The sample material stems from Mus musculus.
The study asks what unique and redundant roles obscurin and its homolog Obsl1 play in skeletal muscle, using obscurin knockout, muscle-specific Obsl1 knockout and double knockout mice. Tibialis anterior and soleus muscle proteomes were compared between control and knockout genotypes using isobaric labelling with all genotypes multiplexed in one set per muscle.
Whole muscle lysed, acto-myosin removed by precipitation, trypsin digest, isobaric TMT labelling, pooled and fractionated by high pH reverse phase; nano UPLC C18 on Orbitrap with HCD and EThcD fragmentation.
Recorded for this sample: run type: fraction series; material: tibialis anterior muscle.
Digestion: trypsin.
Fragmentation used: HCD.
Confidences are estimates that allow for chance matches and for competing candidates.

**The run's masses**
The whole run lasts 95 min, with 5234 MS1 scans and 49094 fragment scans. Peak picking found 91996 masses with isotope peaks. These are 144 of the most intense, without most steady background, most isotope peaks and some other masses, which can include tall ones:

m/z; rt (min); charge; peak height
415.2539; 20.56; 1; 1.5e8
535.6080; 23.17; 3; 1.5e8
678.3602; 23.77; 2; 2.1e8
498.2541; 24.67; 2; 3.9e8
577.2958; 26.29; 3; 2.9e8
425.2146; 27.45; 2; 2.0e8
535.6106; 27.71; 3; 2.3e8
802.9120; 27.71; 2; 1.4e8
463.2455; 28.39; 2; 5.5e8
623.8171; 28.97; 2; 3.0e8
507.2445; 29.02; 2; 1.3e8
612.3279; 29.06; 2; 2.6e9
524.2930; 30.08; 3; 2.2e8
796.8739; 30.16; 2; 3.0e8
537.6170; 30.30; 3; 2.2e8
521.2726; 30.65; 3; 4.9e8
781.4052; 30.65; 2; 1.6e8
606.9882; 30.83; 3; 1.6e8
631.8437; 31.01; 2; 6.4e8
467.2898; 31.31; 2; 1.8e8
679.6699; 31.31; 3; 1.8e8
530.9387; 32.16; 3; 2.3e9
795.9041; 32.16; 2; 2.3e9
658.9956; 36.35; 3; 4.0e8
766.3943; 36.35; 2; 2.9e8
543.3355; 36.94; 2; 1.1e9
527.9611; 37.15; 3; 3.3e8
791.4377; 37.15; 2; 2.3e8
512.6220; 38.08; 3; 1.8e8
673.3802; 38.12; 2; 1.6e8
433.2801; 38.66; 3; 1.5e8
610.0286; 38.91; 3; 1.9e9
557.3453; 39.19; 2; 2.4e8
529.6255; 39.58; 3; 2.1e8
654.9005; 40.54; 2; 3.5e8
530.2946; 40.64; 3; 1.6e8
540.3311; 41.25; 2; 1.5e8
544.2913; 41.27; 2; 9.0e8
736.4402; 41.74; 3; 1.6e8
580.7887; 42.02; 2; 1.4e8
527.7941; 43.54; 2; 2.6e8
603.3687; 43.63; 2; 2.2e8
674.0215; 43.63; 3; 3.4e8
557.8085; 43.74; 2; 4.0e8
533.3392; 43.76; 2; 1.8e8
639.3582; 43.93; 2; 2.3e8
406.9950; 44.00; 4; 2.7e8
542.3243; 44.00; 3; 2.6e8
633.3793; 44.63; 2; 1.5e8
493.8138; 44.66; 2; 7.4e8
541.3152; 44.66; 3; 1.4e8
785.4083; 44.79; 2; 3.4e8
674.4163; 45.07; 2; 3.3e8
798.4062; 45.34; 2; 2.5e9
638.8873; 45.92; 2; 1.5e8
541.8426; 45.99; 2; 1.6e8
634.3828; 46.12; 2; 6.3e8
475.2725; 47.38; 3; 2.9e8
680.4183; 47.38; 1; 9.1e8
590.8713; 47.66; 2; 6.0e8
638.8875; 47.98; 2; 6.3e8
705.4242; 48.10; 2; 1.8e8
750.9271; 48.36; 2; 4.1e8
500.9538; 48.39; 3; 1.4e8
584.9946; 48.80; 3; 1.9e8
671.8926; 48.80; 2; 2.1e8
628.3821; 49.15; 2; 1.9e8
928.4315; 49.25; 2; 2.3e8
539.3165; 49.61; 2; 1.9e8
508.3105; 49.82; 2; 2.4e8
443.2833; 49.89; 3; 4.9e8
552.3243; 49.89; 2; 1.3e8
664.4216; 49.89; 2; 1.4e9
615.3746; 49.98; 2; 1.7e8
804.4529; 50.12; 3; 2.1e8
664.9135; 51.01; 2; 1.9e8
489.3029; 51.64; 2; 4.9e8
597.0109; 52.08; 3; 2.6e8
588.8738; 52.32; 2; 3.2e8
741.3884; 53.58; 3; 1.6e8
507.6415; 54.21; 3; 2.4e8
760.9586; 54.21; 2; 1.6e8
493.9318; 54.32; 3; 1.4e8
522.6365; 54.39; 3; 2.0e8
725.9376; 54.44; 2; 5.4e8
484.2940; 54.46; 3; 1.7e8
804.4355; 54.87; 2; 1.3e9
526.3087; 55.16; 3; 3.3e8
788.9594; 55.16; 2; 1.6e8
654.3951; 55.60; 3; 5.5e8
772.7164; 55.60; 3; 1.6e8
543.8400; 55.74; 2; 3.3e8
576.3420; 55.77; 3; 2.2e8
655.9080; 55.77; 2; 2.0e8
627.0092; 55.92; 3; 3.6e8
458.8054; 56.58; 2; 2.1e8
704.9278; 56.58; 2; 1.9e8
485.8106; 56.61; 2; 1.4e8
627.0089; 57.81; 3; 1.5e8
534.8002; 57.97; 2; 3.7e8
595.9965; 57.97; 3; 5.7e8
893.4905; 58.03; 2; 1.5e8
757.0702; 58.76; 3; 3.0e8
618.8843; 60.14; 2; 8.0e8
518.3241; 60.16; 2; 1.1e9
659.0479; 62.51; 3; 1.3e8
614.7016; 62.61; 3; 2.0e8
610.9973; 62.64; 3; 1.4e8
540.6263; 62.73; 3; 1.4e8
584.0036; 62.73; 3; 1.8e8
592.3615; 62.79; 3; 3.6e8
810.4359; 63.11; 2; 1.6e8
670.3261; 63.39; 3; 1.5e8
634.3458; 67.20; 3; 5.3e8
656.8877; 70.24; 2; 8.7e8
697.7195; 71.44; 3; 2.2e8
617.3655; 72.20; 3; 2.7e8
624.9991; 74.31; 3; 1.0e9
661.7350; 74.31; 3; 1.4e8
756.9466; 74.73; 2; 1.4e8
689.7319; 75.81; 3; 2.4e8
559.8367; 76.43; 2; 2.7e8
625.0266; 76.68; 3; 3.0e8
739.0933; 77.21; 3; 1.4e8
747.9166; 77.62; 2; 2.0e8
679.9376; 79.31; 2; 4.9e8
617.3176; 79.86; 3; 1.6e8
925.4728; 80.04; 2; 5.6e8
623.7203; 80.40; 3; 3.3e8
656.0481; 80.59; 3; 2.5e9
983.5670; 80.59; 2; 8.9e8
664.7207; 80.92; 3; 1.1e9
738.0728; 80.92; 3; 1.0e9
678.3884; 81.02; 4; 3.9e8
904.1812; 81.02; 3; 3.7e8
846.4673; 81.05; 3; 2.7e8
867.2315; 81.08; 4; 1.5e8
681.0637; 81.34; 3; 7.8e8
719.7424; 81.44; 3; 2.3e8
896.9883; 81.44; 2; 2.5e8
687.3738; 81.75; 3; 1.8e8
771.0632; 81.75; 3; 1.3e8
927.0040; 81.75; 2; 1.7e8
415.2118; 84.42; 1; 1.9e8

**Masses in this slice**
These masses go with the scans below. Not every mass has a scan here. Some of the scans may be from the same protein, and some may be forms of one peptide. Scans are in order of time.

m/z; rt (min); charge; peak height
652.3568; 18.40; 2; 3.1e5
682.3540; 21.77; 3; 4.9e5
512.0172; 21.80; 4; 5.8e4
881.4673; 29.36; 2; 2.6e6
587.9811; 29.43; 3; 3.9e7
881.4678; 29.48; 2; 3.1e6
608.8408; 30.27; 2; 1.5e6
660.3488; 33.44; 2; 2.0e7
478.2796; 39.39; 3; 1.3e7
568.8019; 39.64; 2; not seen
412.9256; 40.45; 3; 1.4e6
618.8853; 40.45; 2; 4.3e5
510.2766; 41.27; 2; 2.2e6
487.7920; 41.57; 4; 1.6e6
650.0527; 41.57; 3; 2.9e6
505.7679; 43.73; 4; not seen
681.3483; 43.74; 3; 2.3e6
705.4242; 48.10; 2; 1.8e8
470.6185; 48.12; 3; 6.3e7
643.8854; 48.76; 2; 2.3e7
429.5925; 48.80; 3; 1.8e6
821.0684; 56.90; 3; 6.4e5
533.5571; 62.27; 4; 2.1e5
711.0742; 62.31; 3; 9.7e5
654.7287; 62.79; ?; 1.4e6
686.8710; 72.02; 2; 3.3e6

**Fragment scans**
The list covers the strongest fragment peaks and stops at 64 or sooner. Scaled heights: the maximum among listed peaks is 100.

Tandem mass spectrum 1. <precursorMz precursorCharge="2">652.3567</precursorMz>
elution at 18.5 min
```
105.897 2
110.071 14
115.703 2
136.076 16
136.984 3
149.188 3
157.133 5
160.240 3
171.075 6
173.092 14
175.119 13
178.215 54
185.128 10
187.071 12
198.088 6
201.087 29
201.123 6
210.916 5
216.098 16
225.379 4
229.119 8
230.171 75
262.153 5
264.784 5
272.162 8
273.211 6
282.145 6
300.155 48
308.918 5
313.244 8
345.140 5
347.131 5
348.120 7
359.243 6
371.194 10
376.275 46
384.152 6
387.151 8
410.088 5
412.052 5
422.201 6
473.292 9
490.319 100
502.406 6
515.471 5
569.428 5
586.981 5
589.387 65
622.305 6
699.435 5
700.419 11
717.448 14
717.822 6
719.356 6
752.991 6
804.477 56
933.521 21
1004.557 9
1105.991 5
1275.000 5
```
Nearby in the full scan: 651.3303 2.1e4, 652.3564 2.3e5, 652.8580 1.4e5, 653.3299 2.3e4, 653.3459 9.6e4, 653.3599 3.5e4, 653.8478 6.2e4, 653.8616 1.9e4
Best match: ADIAESQVNK[TMT6plex] (confidence 99%)
From: Myosin-1 (Myh1, Q5SX40) (or a close relative)
Fragment matches: 157.133 -> int(IA-CO), 173.092 -> int(AE-CO), 185.128 -> int(IA), 187.071 -> b2+, 198.088 -> int(SQ-H2O), 201.087 -> int(AE), 201.123 -> int(DI-CO), 216.098 -> int(SQ), 229.119 -> int(DI), 230.171 -> tag ion, 272.162 -> a3+, 282.145 -> b3-H2O+, 300.155 -> b3+, 345.140 -> int(ESQ), 371.194 -> b4+, 376.275 -> y1+, 473.292 -> y2-NH3+, 490.319 -> y2+, 589.387 -> y3+, 699.435 -> y4-H2O+, 700.419 -> y4-NH3+, 717.448 -> y4+, 804.477 -> y5+, 933.521 -> y6+, 1004.557 -> y7+

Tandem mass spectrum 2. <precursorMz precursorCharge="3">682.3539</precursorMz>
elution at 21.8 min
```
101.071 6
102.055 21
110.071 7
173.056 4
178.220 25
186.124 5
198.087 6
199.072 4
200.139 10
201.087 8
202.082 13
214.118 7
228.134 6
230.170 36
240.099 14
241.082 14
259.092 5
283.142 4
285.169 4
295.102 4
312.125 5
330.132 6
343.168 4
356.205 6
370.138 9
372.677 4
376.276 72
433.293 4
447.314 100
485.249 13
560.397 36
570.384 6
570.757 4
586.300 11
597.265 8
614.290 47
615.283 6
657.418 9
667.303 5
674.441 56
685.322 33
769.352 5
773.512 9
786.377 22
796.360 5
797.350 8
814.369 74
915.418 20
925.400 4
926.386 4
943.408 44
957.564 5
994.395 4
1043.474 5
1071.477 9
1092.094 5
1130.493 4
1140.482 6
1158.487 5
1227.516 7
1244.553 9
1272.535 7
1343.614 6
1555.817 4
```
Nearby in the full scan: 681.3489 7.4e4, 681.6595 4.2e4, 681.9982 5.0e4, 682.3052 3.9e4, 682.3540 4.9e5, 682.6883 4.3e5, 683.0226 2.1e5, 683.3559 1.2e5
Best match: RQAEEAEEQSNVNLAK[TMT6plex] (confidence 99%)
From: Myosin-1 (Myh1, Q5SX40) (or a close relative)
Fragment matches: 101.071 -> Imm-Q, 102.055 -> Imm-E, 186.124 -> int(NV-CO), 200.139 -> int(NL-CO), 201.087 -> int(AE), 202.082 -> int(SN), 214.118 -> int(NV), 228.134 -> int(NL), 230.170 -> tag ion, 241.082 -> int(EE-H2O), 259.092 -> int(EE), 285.169 -> b2+, 330.132 -> int(AEE), 343.168 -> b6++, 356.205 -> b3+, 376.276 -> y1+, 447.314 -> y2+, 485.249 -> b4+, 560.397 -> y3+, 570.757 -> b10-H2O++, 586.300 -> a5+, 597.265 -> b5-NH3+, 614.290 -> b5+, 657.418 -> y4-NH3+, 667.303 -> b6-H2O+, 674.441 -> y4+, 685.322 -> b6+, 773.512 -> y5+, 786.377 -> a7+, 796.360 -> b7-H2O+, 797.350 -> b7-NH3+, 814.369 -> b7+, 915.418 -> a8+, 925.400 -> b8-H2O+, 926.386 -> b8-NH3+, 943.408 -> b8+, 957.564 -> y7-NH3+, 1043.474 -> a9+, 1071.477 -> b9+, 1140.482 -> b10-H2O+, 1158.487 -> b10+, 1244.553 -> a11+, 1272.535 -> b11+

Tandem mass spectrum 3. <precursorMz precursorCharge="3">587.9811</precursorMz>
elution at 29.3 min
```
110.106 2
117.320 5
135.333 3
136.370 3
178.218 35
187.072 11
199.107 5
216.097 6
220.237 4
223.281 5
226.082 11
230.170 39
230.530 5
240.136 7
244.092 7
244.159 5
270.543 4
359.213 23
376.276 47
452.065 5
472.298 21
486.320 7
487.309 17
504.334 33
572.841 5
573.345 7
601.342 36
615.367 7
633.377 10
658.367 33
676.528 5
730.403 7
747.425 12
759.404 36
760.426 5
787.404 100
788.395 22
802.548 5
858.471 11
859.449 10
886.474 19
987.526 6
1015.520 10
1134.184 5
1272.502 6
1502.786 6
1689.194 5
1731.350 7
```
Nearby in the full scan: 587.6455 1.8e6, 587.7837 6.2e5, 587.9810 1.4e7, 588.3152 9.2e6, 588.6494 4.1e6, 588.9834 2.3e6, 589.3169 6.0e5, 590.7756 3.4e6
Best match: [TMT6plex]-ELEGEVENEQK[TMT6plex] (confidence 99%)
From: Myosin-1 (Myh1, Q5SX40) (or a close relative)
Fragment matches: 187.072 -> int(EG), 216.097 -> int(EN-CO), 226.082 -> int(EN-H2O), 230.170 -> tag ion, 244.092 -> int(EN), 244.159 -> y2-NH3++, 359.213 -> b1+, 376.276 -> y1+, 472.298 -> b2+, 487.309 -> y2-NH3+, 504.334 -> y2+, 573.345 -> a3+, 601.342 -> b3+, 615.367 -> y3-H2O+, 633.377 -> y3+, 658.367 -> b4+, 730.403 -> y4-NH3+, 747.425 -> y4+, 787.404 -> b5+, 886.474 -> b6+, 987.526 -> a7+, 1015.520 -> b7+

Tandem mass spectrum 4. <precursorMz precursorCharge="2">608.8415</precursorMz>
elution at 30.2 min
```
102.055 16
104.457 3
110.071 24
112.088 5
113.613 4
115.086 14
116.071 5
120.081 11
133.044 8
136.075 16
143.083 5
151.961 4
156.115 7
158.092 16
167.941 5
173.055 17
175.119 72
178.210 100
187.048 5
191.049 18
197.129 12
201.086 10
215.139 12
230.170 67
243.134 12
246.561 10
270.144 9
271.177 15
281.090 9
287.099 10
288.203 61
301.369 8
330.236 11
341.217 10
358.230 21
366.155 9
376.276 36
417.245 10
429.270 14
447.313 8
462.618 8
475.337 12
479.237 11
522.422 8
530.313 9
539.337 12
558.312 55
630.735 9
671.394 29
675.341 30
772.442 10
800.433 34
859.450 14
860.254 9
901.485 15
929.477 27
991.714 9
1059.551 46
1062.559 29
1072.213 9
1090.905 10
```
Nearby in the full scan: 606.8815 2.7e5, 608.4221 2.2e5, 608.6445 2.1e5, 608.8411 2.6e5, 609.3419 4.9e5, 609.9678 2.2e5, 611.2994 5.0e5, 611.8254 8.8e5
Best match: [TMT6plex]-QAEIEELR (confidence 50%); or [TMT6plex]-QAELEELR (confidence 50%)
Leucine and isoleucine cannot be told apart here.
From: Myosin-1 (Myh1, Q5SX40) (or a close relative)
Fragment matches under the best match: 102.055 -> Imm-E, 112.088 -> Imm-R-NH3, 158.092 -> y1-NH3+, 175.119 -> y1+, 230.170 -> tag ion, 271.177 -> y2-NH3+, 288.203 -> y2+, 330.236 -> a1+, 358.230 -> b1+, 417.245 -> y3+, 429.270 -> b2+, 530.313 -> a3+, 558.312 -> b3+, 671.394 -> b4+, 772.442 -> a5+, 800.433 -> b5+, 859.450 -> y7+, 901.485 -> a6+, 929.477 -> b6+

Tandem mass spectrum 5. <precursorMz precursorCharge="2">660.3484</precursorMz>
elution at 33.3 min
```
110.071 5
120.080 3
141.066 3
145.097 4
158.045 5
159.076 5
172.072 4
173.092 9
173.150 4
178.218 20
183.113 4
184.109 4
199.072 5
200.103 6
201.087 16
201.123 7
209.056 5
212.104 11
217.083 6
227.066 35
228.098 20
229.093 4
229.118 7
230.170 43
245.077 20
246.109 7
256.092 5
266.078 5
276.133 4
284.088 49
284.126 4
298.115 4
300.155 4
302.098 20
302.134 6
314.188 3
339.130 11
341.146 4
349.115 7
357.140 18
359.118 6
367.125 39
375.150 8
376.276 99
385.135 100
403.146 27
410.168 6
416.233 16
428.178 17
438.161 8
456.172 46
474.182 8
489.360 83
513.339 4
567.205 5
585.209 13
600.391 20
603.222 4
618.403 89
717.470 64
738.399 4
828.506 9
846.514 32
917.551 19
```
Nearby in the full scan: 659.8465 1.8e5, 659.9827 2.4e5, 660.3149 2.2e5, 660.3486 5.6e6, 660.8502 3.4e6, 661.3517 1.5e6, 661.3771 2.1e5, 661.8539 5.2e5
Best match: unassigned

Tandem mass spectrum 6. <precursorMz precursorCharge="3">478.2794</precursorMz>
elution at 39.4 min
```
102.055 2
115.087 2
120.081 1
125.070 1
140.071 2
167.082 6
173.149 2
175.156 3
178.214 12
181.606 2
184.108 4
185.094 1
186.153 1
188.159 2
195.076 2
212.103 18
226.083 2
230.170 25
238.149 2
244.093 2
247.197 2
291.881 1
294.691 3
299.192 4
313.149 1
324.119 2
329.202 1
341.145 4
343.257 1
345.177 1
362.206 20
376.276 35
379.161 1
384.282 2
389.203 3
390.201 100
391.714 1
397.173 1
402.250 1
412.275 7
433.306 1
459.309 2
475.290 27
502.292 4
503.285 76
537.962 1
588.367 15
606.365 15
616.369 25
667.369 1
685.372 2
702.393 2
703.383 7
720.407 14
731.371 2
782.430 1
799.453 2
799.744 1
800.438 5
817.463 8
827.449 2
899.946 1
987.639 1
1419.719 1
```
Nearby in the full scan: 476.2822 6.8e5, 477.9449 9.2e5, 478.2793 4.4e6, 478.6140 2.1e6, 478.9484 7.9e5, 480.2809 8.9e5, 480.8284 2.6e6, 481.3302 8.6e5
Best match: [TMT6plex]-C[Carbamidomethyl]IIPNETK[TMT6plex] (confidence 50%); or [TMT6plex]-C[Carbamidomethyl]LIPNETK[TMT6plex] (confidence 50%)
Leucine and isoleucine cannot be told apart here.
From: Myosin-1 (Myh1, Q5SX40) (or a close relative)
Fragment matches under the best match: 102.055 -> Imm-E, 184.108 -> int(PN-CO), 212.103 -> int(PN), 226.083 -> int(NE-H2O), 230.170 -> tag ion, 244.093 -> int(NE), 341.145 -> int(PNE), 362.206 -> a1+, 376.276 -> y1+, 390.201 -> b1+, 459.309 -> y2-H2O+, 475.290 -> a2+, 503.285 -> b2+, 606.365 -> y3+, 616.369 -> b3+, 702.393 -> y4-H2O+, 703.383 -> y4-NH3+, 720.407 -> y4+, 799.453 -> y5-H2O+, 800.438 -> y5-NH3+, 817.463 -> y5+

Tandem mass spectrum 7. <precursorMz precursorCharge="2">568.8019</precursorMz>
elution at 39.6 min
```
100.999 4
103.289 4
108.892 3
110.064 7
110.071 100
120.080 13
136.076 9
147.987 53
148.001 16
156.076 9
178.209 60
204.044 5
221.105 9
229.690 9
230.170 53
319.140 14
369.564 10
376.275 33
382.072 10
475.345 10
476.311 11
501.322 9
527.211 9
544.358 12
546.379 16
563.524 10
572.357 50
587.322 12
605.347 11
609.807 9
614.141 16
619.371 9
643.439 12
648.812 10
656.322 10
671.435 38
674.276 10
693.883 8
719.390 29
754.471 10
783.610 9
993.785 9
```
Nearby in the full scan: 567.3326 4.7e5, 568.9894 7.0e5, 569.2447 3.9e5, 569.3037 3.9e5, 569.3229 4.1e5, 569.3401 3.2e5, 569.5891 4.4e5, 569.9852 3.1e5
Best match: [TMT6plex]-LTGAVM[Oxidation]HY (confidence 95%)
From: Myosin-1 (Myh1, Q5SX40) (or a close relative)
Fragment matches: 110.071 -> Imm-H, 136.076 -> Imm-Y, 230.170 -> tag ion, 319.140 -> y2+, 501.322 -> b3+, 572.357 -> b4+, 643.439 -> a5+, 671.435 -> b5+, 754.471 -> b6-CH4SO+

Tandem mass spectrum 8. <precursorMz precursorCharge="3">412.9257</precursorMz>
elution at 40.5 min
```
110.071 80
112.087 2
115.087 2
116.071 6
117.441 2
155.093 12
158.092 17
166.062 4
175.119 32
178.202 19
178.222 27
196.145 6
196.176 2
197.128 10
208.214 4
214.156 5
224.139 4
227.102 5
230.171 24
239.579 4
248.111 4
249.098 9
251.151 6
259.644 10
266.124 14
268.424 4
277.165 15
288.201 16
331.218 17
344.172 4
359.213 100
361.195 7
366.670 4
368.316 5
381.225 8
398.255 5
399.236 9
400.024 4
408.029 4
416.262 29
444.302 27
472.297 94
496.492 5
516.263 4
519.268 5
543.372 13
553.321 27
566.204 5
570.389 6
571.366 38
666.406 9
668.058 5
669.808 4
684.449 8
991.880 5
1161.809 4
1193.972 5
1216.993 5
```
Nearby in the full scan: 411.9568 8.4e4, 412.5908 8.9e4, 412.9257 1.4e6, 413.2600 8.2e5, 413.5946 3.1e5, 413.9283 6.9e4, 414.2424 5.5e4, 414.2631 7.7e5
Best match: [TMT6plex]-ELVLHQLR (confidence 99%)
From: Myosin-1 (Myh1, Q5SX40) (or a close relative)
Fragment matches: 110.071 -> Imm-H, 112.087 -> Imm-R-NH3, 158.092 -> y1-NH3+, 175.119 -> y1+, 230.171 -> tag ion, 251.151 -> int(LH), 266.124 -> int(HQ), 277.165 -> y4++, 288.201 -> y2+, 331.218 -> a1+, 359.213 -> b1+, 399.236 -> y3-NH3+, 416.262 -> y3+, 444.302 -> a2+, 472.297 -> b2+, 543.372 -> a3+, 553.321 -> y4+, 571.366 -> b3+, 666.406 -> y5+, 684.449 -> b4+

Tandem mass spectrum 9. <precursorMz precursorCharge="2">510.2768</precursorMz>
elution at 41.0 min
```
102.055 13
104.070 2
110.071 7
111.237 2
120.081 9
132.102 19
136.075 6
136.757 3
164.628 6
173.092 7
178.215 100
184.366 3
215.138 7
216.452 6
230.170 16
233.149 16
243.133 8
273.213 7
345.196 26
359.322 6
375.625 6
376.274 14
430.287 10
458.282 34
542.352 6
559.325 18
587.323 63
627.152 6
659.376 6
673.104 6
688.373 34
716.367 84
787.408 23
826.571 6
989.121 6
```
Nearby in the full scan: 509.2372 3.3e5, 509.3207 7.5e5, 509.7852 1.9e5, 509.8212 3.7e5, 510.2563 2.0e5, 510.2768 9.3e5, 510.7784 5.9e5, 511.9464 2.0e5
Best match: [TMT6plex]-DLEEATL (confidence 99%)
From: Myosin-1 (Myh1, Q5SX40) (or a close relative)
Fragment matches: 102.055 -> Imm-E, 132.102 -> y1+, 173.092 -> int(AT), 215.138 -> y2-H2O+, 230.170 -> tag ion, 233.149 -> y2+, 243.133 -> int(LE), 345.196 -> b1+, 430.287 -> a2+, 458.282 -> b2+, 559.325 -> a3+, 587.323 -> b3+, 688.373 -> a4+, 716.367 -> b4+, 787.408 -> b5+

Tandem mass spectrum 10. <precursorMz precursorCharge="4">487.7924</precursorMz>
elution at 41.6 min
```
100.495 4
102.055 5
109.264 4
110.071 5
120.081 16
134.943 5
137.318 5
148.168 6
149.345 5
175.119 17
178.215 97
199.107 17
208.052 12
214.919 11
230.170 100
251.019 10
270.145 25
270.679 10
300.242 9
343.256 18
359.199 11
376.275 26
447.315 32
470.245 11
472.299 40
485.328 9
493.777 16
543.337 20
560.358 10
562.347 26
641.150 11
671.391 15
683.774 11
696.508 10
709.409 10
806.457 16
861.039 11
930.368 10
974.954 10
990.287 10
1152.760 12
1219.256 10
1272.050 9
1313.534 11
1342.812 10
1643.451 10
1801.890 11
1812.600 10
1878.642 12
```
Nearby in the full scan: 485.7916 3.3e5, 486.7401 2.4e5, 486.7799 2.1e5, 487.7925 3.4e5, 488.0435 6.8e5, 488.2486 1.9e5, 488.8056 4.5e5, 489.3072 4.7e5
Best match: [TMT6plex]-IEAQNK[TMT6plex]PFDAK[TMT6plex] (confidence 99%)
From: Myosin-1 (Myh1, Q5SX40) (or a close relative)
Fragment matches: 102.055 -> Imm-E, 120.081 -> Imm-F, 230.170 -> tag ion, 343.256 -> b1+, 376.275 -> y1+, 447.315 -> y2+, 472.299 -> b2+, 543.337 -> b3+, 562.347 -> y3+, 671.391 -> b4+, 709.409 -> y4+, 806.457 -> y5+

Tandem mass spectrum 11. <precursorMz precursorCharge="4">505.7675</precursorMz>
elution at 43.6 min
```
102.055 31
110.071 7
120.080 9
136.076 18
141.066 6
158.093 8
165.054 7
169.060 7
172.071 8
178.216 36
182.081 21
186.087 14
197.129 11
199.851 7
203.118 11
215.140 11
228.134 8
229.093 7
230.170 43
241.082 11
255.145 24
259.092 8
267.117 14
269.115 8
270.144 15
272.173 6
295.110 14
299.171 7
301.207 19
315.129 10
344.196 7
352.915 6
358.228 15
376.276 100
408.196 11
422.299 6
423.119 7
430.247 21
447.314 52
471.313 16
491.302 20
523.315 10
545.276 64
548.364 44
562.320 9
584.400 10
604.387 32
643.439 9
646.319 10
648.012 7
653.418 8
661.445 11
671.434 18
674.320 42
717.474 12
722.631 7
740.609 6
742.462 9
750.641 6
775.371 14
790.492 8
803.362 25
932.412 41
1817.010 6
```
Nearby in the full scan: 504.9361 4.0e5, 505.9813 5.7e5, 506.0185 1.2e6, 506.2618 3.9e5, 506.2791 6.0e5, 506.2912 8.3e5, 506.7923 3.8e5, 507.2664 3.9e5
Best match: [TMT6plex]-AEDEEEINAELTAK[TMT6plex] (confidence 99%)
From: Myosin-1 (Myh1, Q5SX40) (or a close relative)
Fragment matches: 102.055 -> Imm-E, 158.093 -> int(NA-CO), 186.087 -> int(NA), 197.129 -> int(LT-H2O), 215.140 -> int(LT), 228.134 -> int(IN), 230.170 -> tag ion, 241.082 -> int(EE-H2O), 259.092 -> int(EE), 299.171 -> int(INA), 301.207 -> b1+, 315.129 -> int(NAE), 376.276 -> y1+, 430.247 -> b2+, 447.314 -> y2+, 545.276 -> b3+, 548.364 -> y3+, 643.439 -> y4-H2O+, 661.445 -> y4+, 674.320 -> b4+, 775.371 -> a5+, 790.492 -> y5+, 803.362 -> b5+, 932.412 -> b6+

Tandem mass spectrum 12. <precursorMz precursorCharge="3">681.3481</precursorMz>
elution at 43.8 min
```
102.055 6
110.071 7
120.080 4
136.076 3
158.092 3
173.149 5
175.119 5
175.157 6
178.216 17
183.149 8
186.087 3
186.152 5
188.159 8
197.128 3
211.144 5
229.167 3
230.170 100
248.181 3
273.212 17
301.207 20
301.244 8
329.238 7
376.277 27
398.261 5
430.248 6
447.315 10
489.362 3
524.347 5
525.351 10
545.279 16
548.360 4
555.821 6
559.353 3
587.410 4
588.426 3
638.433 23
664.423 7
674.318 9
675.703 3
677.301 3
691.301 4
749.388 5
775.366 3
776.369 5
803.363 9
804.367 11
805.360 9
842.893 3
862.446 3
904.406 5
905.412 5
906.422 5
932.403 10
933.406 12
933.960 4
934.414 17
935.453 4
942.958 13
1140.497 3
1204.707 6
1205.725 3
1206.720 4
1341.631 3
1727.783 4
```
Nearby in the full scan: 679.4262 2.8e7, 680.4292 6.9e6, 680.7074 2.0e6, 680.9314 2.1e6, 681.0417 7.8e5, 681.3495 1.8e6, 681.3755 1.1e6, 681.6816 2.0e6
Relative to scan 11, this peptide measures about 21.98 Da heavier. Shared peaks include scan 11's b2+, b3+, b4+, b5+, b6+, y1+, y2+ and y3+.
Best match: [TMT6plex]-AEDEEEINAELTAK[TMT6plex], carrying a sodium ion in place of a proton (+21.982 Da) at an undetermined site (confidence 90%)
From: Myosin-1 (Myh1, Q5SX40) (or a close relative)
Fragment matches: 102.055 -> Imm-E, 230.170 -> tag ion, 273.212 -> a1+, 301.207 -> b1+, 376.277 -> y1+, 430.248 -> b2+, 447.315 -> y2+, 545.279 -> b3+, 548.360 -> y3+, 555.821 -> y8++, 674.318 -> b4+, 749.388 -> y11++, 775.366 -> a5+, 803.363 -> b5+, 904.406 -> a6+, 905.412 -> a6+ iso1, 906.422 -> a6+ iso2, 932.403 -> b6+

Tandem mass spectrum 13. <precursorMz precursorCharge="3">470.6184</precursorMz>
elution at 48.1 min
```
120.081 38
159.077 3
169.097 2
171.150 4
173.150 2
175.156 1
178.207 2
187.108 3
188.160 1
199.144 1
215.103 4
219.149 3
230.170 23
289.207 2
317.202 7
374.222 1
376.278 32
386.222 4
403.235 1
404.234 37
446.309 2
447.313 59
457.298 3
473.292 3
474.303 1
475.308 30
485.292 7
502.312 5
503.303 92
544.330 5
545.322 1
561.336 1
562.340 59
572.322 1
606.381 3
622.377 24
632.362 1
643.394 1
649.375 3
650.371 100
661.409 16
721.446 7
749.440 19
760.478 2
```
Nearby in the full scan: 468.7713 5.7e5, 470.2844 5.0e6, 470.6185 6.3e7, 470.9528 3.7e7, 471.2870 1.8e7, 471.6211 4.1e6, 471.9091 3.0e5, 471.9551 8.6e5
Best match: [TMT6plex]-SSVFVVDAK[TMT6plex] (confidence 99%)
From: Myosin-1 (Myh1, Q5SX40) (or a close relative)
Fragment matches: 120.081 -> Imm-F, 169.097 -> int(SV-H2O), 171.150 -> int(VV-CO), 187.108 -> int(SV), 199.144 -> int(VV), 215.103 -> int(VD), 230.170 -> tag ion, 289.207 -> a1+, 317.202 -> b1+, 376.278 -> y1+, 386.222 -> b2-H2O+, 404.234 -> b2+, 447.313 -> y2+, 475.308 -> a3+, 485.292 -> b3-H2O+, 503.303 -> b3+, 544.330 -> y3-H2O+, 562.340 -> y3+, 622.377 -> a4+, 632.362 -> b4-H2O+, 643.394 -> y4-H2O+, 650.371 -> b4+, 661.409 -> y4+, 721.446 -> a5+, 749.440 -> b5+, 760.478 -> y5+

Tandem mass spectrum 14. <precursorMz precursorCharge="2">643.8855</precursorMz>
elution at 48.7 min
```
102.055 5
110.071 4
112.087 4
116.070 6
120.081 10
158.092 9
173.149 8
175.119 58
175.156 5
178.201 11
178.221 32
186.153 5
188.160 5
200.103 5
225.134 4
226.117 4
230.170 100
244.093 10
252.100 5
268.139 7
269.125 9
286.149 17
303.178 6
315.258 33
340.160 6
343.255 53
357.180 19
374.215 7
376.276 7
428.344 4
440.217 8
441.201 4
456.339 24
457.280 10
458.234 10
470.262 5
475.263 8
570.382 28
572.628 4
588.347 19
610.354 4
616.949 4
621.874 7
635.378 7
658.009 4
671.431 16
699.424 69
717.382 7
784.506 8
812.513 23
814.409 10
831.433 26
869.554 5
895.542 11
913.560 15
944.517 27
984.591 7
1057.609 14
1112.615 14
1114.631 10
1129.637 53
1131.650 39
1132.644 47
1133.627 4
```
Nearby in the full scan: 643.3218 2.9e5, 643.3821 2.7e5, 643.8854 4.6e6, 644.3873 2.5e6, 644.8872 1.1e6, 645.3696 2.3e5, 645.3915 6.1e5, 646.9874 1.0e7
Best match: [TMT6plex]-LINELTAQR (confidence 99%)
From: Myosin-1 (Myh1, Q5SX40) (or a close relative)
Fragment matches: 102.055 -> Imm-E, 112.087 -> Imm-R-NH3, 158.092 -> y1-NH3+, 175.119 -> y1+, 200.103 -> int(AQ), 230.170 -> tag ion, 244.093 -> int(NE), 286.149 -> y2-NH3+, 303.178 -> y2+, 315.258 -> a1+, 343.255 -> b1+, 357.180 -> int(INE), 374.215 -> y3+, 428.344 -> a2+, 456.339 -> b2+, 458.234 -> y4-NH3+, 470.262 -> int(INEL), 475.263 -> y4+, 570.382 -> b3+, 588.347 -> y5+, 635.378 -> parent-NH3++, 671.431 -> a4+, 699.424 -> b4+, 812.513 -> b5+, 814.409 -> y7-NH3+, 831.433 -> y7+, 895.542 -> b6-H2O+, 913.560 -> b6+, 944.517 -> y8+, 984.591 -> b7+

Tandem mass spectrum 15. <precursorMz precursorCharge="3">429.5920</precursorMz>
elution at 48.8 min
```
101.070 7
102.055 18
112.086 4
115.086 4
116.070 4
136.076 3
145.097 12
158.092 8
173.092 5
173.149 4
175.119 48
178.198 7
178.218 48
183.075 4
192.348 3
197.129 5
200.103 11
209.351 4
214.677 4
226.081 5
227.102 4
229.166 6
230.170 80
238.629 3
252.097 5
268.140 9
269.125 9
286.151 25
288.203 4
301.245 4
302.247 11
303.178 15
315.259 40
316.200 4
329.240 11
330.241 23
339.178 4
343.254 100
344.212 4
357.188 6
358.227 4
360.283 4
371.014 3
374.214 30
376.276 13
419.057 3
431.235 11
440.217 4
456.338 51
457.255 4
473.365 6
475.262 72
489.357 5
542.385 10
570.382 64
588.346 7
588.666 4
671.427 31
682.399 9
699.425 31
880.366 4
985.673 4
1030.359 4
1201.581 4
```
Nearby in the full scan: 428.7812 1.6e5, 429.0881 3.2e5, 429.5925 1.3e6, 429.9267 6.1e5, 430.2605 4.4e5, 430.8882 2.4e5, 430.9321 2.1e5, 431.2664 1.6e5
The same neutral mass as scan 14, in a different charge state and at about the same time. Shared peaks include scan 14's b2+, b3+, b4+, y1+, y2+, y3+, y4+ and y5+.
Best match: [TMT6plex]-LINELTAQR (confidence 99%)
From: Myosin-1 (Myh1, Q5SX40) (or a close relative)
Fragment matches: 101.070 -> Imm-Q, 102.055 -> Imm-E, 112.086 -> Imm-R-NH3, 145.097 -> int(TA-CO), 158.092 -> y1-NH3+, 173.092 -> int(TA), 175.119 -> y1+, 200.103 -> int(AQ), 230.170 -> tag ion, 286.151 -> y2-NH3+, 303.178 -> y2+, 315.259 -> a1+, 343.254 -> b1+, 357.188 -> y3-NH3+, 374.214 -> y3+, 456.338 -> b2+, 457.255 -> y4-H2O+, 475.262 -> y4+, 542.385 -> a3+, 570.382 -> b3+, 588.346 -> y5+, 671.427 -> a4+, 682.399 -> b4-NH3+, 699.425 -> b4+

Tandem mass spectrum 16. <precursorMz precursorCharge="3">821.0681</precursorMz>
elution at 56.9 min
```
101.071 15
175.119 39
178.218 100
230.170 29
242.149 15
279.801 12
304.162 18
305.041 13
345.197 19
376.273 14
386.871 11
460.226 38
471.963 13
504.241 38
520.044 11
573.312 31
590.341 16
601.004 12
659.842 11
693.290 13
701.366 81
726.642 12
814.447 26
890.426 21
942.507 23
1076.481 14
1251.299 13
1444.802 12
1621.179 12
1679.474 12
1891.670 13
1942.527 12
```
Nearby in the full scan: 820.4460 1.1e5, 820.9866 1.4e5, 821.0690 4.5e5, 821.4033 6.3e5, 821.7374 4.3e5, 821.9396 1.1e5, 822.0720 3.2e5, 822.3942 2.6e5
Best match: [TMT6plex]-N[Deamidated]DLQLQVQSEADSLADAEER (confidence 99%)
From: Myosin-1 (Myh1, Q5SX40) (or a close relative)
Fragment matches: 101.071 -> Imm-Q, 175.119 -> y1+, 230.170 -> tag ion, 242.149 -> int(LQ), 304.162 -> y2+, 345.197 -> b1+, 460.226 -> b2+, 504.241 -> y4+, 573.312 -> b3+, 701.366 -> b4+, 814.447 -> b5+, 890.426 -> y8+, 942.507 -> b6+, 1076.481 -> y10+

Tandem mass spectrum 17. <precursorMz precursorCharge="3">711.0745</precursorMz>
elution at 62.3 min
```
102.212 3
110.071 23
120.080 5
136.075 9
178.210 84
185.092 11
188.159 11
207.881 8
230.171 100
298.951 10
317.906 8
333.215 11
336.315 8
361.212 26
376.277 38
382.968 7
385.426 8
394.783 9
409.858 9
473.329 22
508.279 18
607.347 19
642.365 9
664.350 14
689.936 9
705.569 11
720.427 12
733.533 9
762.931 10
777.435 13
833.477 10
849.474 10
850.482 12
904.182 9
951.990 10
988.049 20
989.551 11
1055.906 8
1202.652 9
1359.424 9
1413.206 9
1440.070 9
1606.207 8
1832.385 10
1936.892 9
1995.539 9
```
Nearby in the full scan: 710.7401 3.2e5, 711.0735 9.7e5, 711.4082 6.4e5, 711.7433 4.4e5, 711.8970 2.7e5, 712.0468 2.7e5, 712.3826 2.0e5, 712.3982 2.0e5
Best match: [TMT6plex]-MFVLEQEEYK[TMT6plex]K[TMT6plex] (confidence 99%)
From: Myosin-1 (Myh1, Q5SX40) (or a close relative)
Fragment matches: 120.080 -> Imm-F, 136.075 -> Imm-Y, 230.171 -> tag ion, 333.215 -> a1+, 361.212 -> b1+, 376.277 -> y1+, 508.279 -> b2+, 607.347 -> b3+, 720.427 -> b4+, 733.533 -> y2+, 762.931 -> y8++, 849.474 -> b5+

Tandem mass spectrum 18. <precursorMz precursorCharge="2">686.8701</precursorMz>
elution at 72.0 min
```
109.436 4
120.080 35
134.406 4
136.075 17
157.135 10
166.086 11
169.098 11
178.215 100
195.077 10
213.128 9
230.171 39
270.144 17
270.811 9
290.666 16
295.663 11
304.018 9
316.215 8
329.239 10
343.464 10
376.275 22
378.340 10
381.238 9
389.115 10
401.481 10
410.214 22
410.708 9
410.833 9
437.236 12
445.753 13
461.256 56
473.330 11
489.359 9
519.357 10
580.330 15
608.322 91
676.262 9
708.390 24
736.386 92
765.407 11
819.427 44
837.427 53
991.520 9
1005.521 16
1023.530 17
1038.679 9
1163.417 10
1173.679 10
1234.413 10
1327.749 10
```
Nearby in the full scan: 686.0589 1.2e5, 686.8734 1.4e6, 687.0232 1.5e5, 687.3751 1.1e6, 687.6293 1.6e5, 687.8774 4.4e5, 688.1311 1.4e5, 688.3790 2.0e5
Best match: [TMT6plex]-GSSFQTVSALF (confidence 99%)
From: Myosin-1 (Myh1, Q5SX40) (or a close relative)
Fragment matches: 120.080 -> Imm-F, 166.086 -> y1+, 230.171 -> tag ion, 437.236 -> y4+, 461.256 -> b3+, 580.330 -> a4+, 608.322 -> b4+, 708.390 -> a5+, 736.386 -> b5+, 765.407 -> y7+, 819.427 -> b6-H2O+, 837.427 -> b6+, 1005.521 -> b8-H2O+, 1023.530 -> b8+

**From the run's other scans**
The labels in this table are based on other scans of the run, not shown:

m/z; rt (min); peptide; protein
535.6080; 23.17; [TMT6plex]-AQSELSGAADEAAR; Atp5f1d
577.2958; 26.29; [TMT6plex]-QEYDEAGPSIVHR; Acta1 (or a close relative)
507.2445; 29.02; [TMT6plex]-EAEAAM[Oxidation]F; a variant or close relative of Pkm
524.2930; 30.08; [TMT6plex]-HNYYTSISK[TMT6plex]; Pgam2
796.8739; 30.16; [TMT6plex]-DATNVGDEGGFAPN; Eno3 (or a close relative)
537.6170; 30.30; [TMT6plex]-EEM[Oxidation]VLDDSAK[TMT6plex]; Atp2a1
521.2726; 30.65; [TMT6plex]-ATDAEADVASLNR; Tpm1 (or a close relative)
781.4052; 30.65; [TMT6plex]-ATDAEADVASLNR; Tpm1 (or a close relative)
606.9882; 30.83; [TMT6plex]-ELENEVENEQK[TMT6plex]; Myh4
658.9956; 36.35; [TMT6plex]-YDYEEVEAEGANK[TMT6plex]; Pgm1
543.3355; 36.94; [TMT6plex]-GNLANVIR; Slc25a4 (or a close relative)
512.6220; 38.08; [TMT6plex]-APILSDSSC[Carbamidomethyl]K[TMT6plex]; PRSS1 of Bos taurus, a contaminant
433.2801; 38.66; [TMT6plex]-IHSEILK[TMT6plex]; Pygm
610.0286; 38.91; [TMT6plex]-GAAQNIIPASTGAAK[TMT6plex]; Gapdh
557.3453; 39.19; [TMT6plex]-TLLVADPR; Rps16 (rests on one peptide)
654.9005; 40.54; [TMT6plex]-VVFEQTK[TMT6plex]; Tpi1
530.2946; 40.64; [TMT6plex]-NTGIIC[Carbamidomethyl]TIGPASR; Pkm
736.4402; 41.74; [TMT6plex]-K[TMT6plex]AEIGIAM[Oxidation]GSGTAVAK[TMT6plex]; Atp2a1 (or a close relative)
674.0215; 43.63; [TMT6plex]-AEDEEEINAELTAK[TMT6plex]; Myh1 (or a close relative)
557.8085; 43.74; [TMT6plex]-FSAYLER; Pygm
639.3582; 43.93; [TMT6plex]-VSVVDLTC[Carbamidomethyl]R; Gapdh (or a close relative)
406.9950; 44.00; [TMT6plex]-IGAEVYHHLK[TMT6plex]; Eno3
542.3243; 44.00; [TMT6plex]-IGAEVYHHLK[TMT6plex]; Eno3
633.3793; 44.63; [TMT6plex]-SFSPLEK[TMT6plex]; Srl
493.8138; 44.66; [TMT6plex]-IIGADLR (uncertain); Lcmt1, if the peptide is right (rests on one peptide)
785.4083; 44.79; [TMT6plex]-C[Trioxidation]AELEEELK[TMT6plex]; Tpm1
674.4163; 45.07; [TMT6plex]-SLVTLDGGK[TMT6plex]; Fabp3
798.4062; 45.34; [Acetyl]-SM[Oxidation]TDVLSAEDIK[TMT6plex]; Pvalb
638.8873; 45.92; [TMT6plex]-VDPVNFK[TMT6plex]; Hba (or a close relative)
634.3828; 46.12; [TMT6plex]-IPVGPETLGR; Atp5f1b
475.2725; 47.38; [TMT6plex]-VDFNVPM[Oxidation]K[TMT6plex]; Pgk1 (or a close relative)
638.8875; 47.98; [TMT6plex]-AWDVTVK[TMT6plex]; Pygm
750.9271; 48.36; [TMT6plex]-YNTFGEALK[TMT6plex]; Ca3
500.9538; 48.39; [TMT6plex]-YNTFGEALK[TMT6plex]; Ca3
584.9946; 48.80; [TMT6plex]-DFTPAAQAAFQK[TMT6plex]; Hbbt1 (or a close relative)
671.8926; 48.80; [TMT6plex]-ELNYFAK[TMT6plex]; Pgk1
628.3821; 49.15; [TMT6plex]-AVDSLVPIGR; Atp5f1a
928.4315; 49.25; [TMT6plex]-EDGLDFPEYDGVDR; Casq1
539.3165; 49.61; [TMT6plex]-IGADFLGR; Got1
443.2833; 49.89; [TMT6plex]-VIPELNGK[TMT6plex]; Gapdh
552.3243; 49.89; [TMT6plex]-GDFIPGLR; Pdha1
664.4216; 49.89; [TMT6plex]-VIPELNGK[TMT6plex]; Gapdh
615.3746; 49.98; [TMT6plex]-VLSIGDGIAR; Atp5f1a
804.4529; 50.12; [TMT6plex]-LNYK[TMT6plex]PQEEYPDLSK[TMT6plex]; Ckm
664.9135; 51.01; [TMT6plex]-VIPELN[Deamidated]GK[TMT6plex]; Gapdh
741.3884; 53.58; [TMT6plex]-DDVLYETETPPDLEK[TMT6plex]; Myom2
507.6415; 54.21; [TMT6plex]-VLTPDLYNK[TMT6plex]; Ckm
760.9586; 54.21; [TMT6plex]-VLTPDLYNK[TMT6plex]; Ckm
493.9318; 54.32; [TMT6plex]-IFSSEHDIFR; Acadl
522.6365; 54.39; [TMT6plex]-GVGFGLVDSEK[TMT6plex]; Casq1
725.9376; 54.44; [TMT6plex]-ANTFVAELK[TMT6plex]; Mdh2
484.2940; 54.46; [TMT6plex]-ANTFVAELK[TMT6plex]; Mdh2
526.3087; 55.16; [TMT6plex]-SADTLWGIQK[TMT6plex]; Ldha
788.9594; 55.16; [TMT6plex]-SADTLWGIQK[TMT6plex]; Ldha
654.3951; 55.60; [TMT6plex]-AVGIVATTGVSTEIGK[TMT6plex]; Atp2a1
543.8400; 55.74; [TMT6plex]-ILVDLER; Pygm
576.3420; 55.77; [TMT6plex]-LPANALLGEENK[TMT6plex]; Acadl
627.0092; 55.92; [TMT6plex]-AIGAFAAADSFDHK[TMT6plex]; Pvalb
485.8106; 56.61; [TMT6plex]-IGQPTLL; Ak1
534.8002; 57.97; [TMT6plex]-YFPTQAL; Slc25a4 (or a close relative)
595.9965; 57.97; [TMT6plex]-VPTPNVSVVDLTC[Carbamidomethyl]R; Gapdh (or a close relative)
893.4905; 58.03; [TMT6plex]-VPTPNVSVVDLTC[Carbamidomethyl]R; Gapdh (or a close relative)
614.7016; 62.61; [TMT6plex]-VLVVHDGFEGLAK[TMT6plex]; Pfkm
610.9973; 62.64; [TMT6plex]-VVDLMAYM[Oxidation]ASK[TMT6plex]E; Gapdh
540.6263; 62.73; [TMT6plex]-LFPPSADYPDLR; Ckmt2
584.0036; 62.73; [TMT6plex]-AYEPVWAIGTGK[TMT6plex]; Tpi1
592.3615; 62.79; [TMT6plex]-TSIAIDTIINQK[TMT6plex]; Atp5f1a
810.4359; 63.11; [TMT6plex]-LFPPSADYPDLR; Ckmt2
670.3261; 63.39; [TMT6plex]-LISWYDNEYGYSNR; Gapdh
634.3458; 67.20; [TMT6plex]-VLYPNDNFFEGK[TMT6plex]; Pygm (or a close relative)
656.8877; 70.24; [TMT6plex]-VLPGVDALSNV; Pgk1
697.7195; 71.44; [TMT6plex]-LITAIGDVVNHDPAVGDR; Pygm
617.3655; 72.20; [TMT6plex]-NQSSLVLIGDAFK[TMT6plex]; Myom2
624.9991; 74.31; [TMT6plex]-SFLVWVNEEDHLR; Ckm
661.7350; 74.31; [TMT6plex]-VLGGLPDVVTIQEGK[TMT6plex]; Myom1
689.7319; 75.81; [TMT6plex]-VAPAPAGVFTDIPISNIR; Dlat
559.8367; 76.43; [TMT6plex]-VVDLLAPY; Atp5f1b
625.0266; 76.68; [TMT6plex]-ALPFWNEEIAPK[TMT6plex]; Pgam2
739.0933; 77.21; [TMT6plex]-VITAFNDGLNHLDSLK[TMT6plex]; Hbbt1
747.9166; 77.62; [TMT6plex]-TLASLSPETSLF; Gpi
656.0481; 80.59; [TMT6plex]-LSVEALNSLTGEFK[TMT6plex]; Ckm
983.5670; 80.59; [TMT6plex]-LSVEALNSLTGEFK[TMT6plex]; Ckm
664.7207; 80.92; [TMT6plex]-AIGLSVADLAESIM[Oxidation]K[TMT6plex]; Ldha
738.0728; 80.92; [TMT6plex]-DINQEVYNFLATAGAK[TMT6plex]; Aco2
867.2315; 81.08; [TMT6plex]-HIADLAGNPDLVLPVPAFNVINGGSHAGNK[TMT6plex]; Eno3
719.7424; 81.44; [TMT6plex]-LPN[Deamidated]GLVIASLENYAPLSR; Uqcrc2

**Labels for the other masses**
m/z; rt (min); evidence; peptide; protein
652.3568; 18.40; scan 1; ADIAESQVNK[TMT6plex]; Myh1 (or a close relative)
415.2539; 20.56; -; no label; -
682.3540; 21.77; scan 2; RQAEEAEEQSNVNLAK[TMT6plex]; Myh1 (or a close relative)
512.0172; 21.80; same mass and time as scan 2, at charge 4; RQAEEAEEQSNVNLAK[TMT6plex]; Myh1 (or a close relative)
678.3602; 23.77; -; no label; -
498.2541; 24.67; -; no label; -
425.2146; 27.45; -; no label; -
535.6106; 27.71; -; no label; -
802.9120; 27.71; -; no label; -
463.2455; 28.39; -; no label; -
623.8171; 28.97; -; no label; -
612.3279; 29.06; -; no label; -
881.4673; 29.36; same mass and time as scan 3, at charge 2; [TMT6plex]-ELEGEVENEQK[TMT6plex]; Myh1 (or a close relative)
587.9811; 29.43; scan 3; [TMT6plex]-ELEGEVENEQK[TMT6plex]; Myh1 (or a close relative)
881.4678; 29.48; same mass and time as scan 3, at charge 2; [TMT6plex]-ELEGEVENEQK[TMT6plex]; Myh1 (or a close relative)
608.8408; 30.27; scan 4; [TMT6plex]-QAEIEELR (I or L uncertain); Myh1 (or a close relative)
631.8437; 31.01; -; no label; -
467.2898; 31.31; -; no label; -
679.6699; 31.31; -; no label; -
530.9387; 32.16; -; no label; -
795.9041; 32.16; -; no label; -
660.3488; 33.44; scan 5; no label; -
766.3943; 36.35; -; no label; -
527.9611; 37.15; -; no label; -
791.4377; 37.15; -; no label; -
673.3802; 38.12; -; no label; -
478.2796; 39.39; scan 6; [TMT6plex]-C[Carbamidomethyl]IIPNETK[TMT6plex] (I or L uncertain); Myh1 (or a close relative)
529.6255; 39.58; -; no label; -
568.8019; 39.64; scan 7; [TMT6plex]-LTGAVM[Oxidation]HY; Myh1 (or a close relative)
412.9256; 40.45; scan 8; [TMT6plex]-ELVLHQLR; Myh1 (or a close relative)
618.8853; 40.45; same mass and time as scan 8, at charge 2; [TMT6plex]-ELVLHQLR; Myh1 (or a close relative)
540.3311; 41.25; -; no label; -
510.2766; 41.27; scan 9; [TMT6plex]-DLEEATL; Myh1 (or a close relative)
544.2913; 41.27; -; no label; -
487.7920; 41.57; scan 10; [TMT6plex]-IEAQNK[TMT6plex]PFDAK[TMT6plex]; Myh1 (or a close relative)
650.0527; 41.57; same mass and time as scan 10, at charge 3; [TMT6plex]-IEAQNK[TMT6plex]PFDAK[TMT6plex]; Myh1 (or a close relative)
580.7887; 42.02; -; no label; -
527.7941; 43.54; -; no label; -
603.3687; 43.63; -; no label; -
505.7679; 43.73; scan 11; [TMT6plex]-AEDEEEINAELTAK[TMT6plex]; Myh1 (or a close relative)
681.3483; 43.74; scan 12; [TMT6plex]-AEDEEEINAELTAK[TMT6plex] with a sodium ion in place of a proton (+21.982 Da); the site is not settled; Myh1 (or a close relative)
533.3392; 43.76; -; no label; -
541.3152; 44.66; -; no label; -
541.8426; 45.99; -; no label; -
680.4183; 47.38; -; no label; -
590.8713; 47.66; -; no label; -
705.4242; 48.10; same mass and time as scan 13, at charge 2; [TMT6plex]-SSVFVVDAK[TMT6plex]; Myh1 (or a close relative)
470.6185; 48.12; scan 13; [TMT6plex]-SSVFVVDAK[TMT6plex]; Myh1 (or a close relative)
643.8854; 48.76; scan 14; [TMT6plex]-LINELTAQR; Myh1 (or a close relative)
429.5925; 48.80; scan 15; [TMT6plex]-LINELTAQR; Myh1 (or a close relative)
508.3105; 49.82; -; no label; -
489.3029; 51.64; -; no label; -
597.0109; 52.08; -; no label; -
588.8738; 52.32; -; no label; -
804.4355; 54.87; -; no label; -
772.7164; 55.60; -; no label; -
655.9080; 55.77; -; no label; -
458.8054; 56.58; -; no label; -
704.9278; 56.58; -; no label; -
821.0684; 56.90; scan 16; [TMT6plex]-N[Deamidated]DLQLQVQSEADSLADAEER; Myh1 (or a close relative)
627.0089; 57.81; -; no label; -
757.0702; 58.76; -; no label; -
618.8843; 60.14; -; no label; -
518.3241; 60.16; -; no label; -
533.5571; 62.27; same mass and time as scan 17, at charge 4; [TMT6plex]-MFVLEQEEYK[TMT6plex]K[TMT6plex]; Myh1 (or a close relative)
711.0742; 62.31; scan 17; [TMT6plex]-MFVLEQEEYK[TMT6plex]K[TMT6plex]; Myh1 (or a close relative)
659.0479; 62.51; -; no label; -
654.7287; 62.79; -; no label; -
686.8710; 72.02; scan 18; [TMT6plex]-GSSFQTVSALF; Myh1 (or a close relative)
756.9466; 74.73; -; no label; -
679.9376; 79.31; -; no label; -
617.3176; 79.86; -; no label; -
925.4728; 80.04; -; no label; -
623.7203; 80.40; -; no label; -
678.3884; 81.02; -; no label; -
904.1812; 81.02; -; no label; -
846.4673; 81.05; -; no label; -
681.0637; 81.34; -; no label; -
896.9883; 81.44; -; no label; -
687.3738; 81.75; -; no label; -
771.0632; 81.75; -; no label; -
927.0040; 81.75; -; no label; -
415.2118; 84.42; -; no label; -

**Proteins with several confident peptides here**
- Scans 1, 2, 3, 4, 6, 7, 8, 9, 10, 11, 12, 13, 14, 15, 16, 17 and 18: 15 peptides of Myosin-1 (Myh1, Q5SX40). These scans cover residues 25-44, 355-362, 496-506, 648-658, 679-686, 694-701, 892-911, 933-946, 1184-1190, 1276-1284, 1689-1696, 1828-1838, 1887-1902 and 1917-1926 of its 1942 residues. Each could also come from a close relative.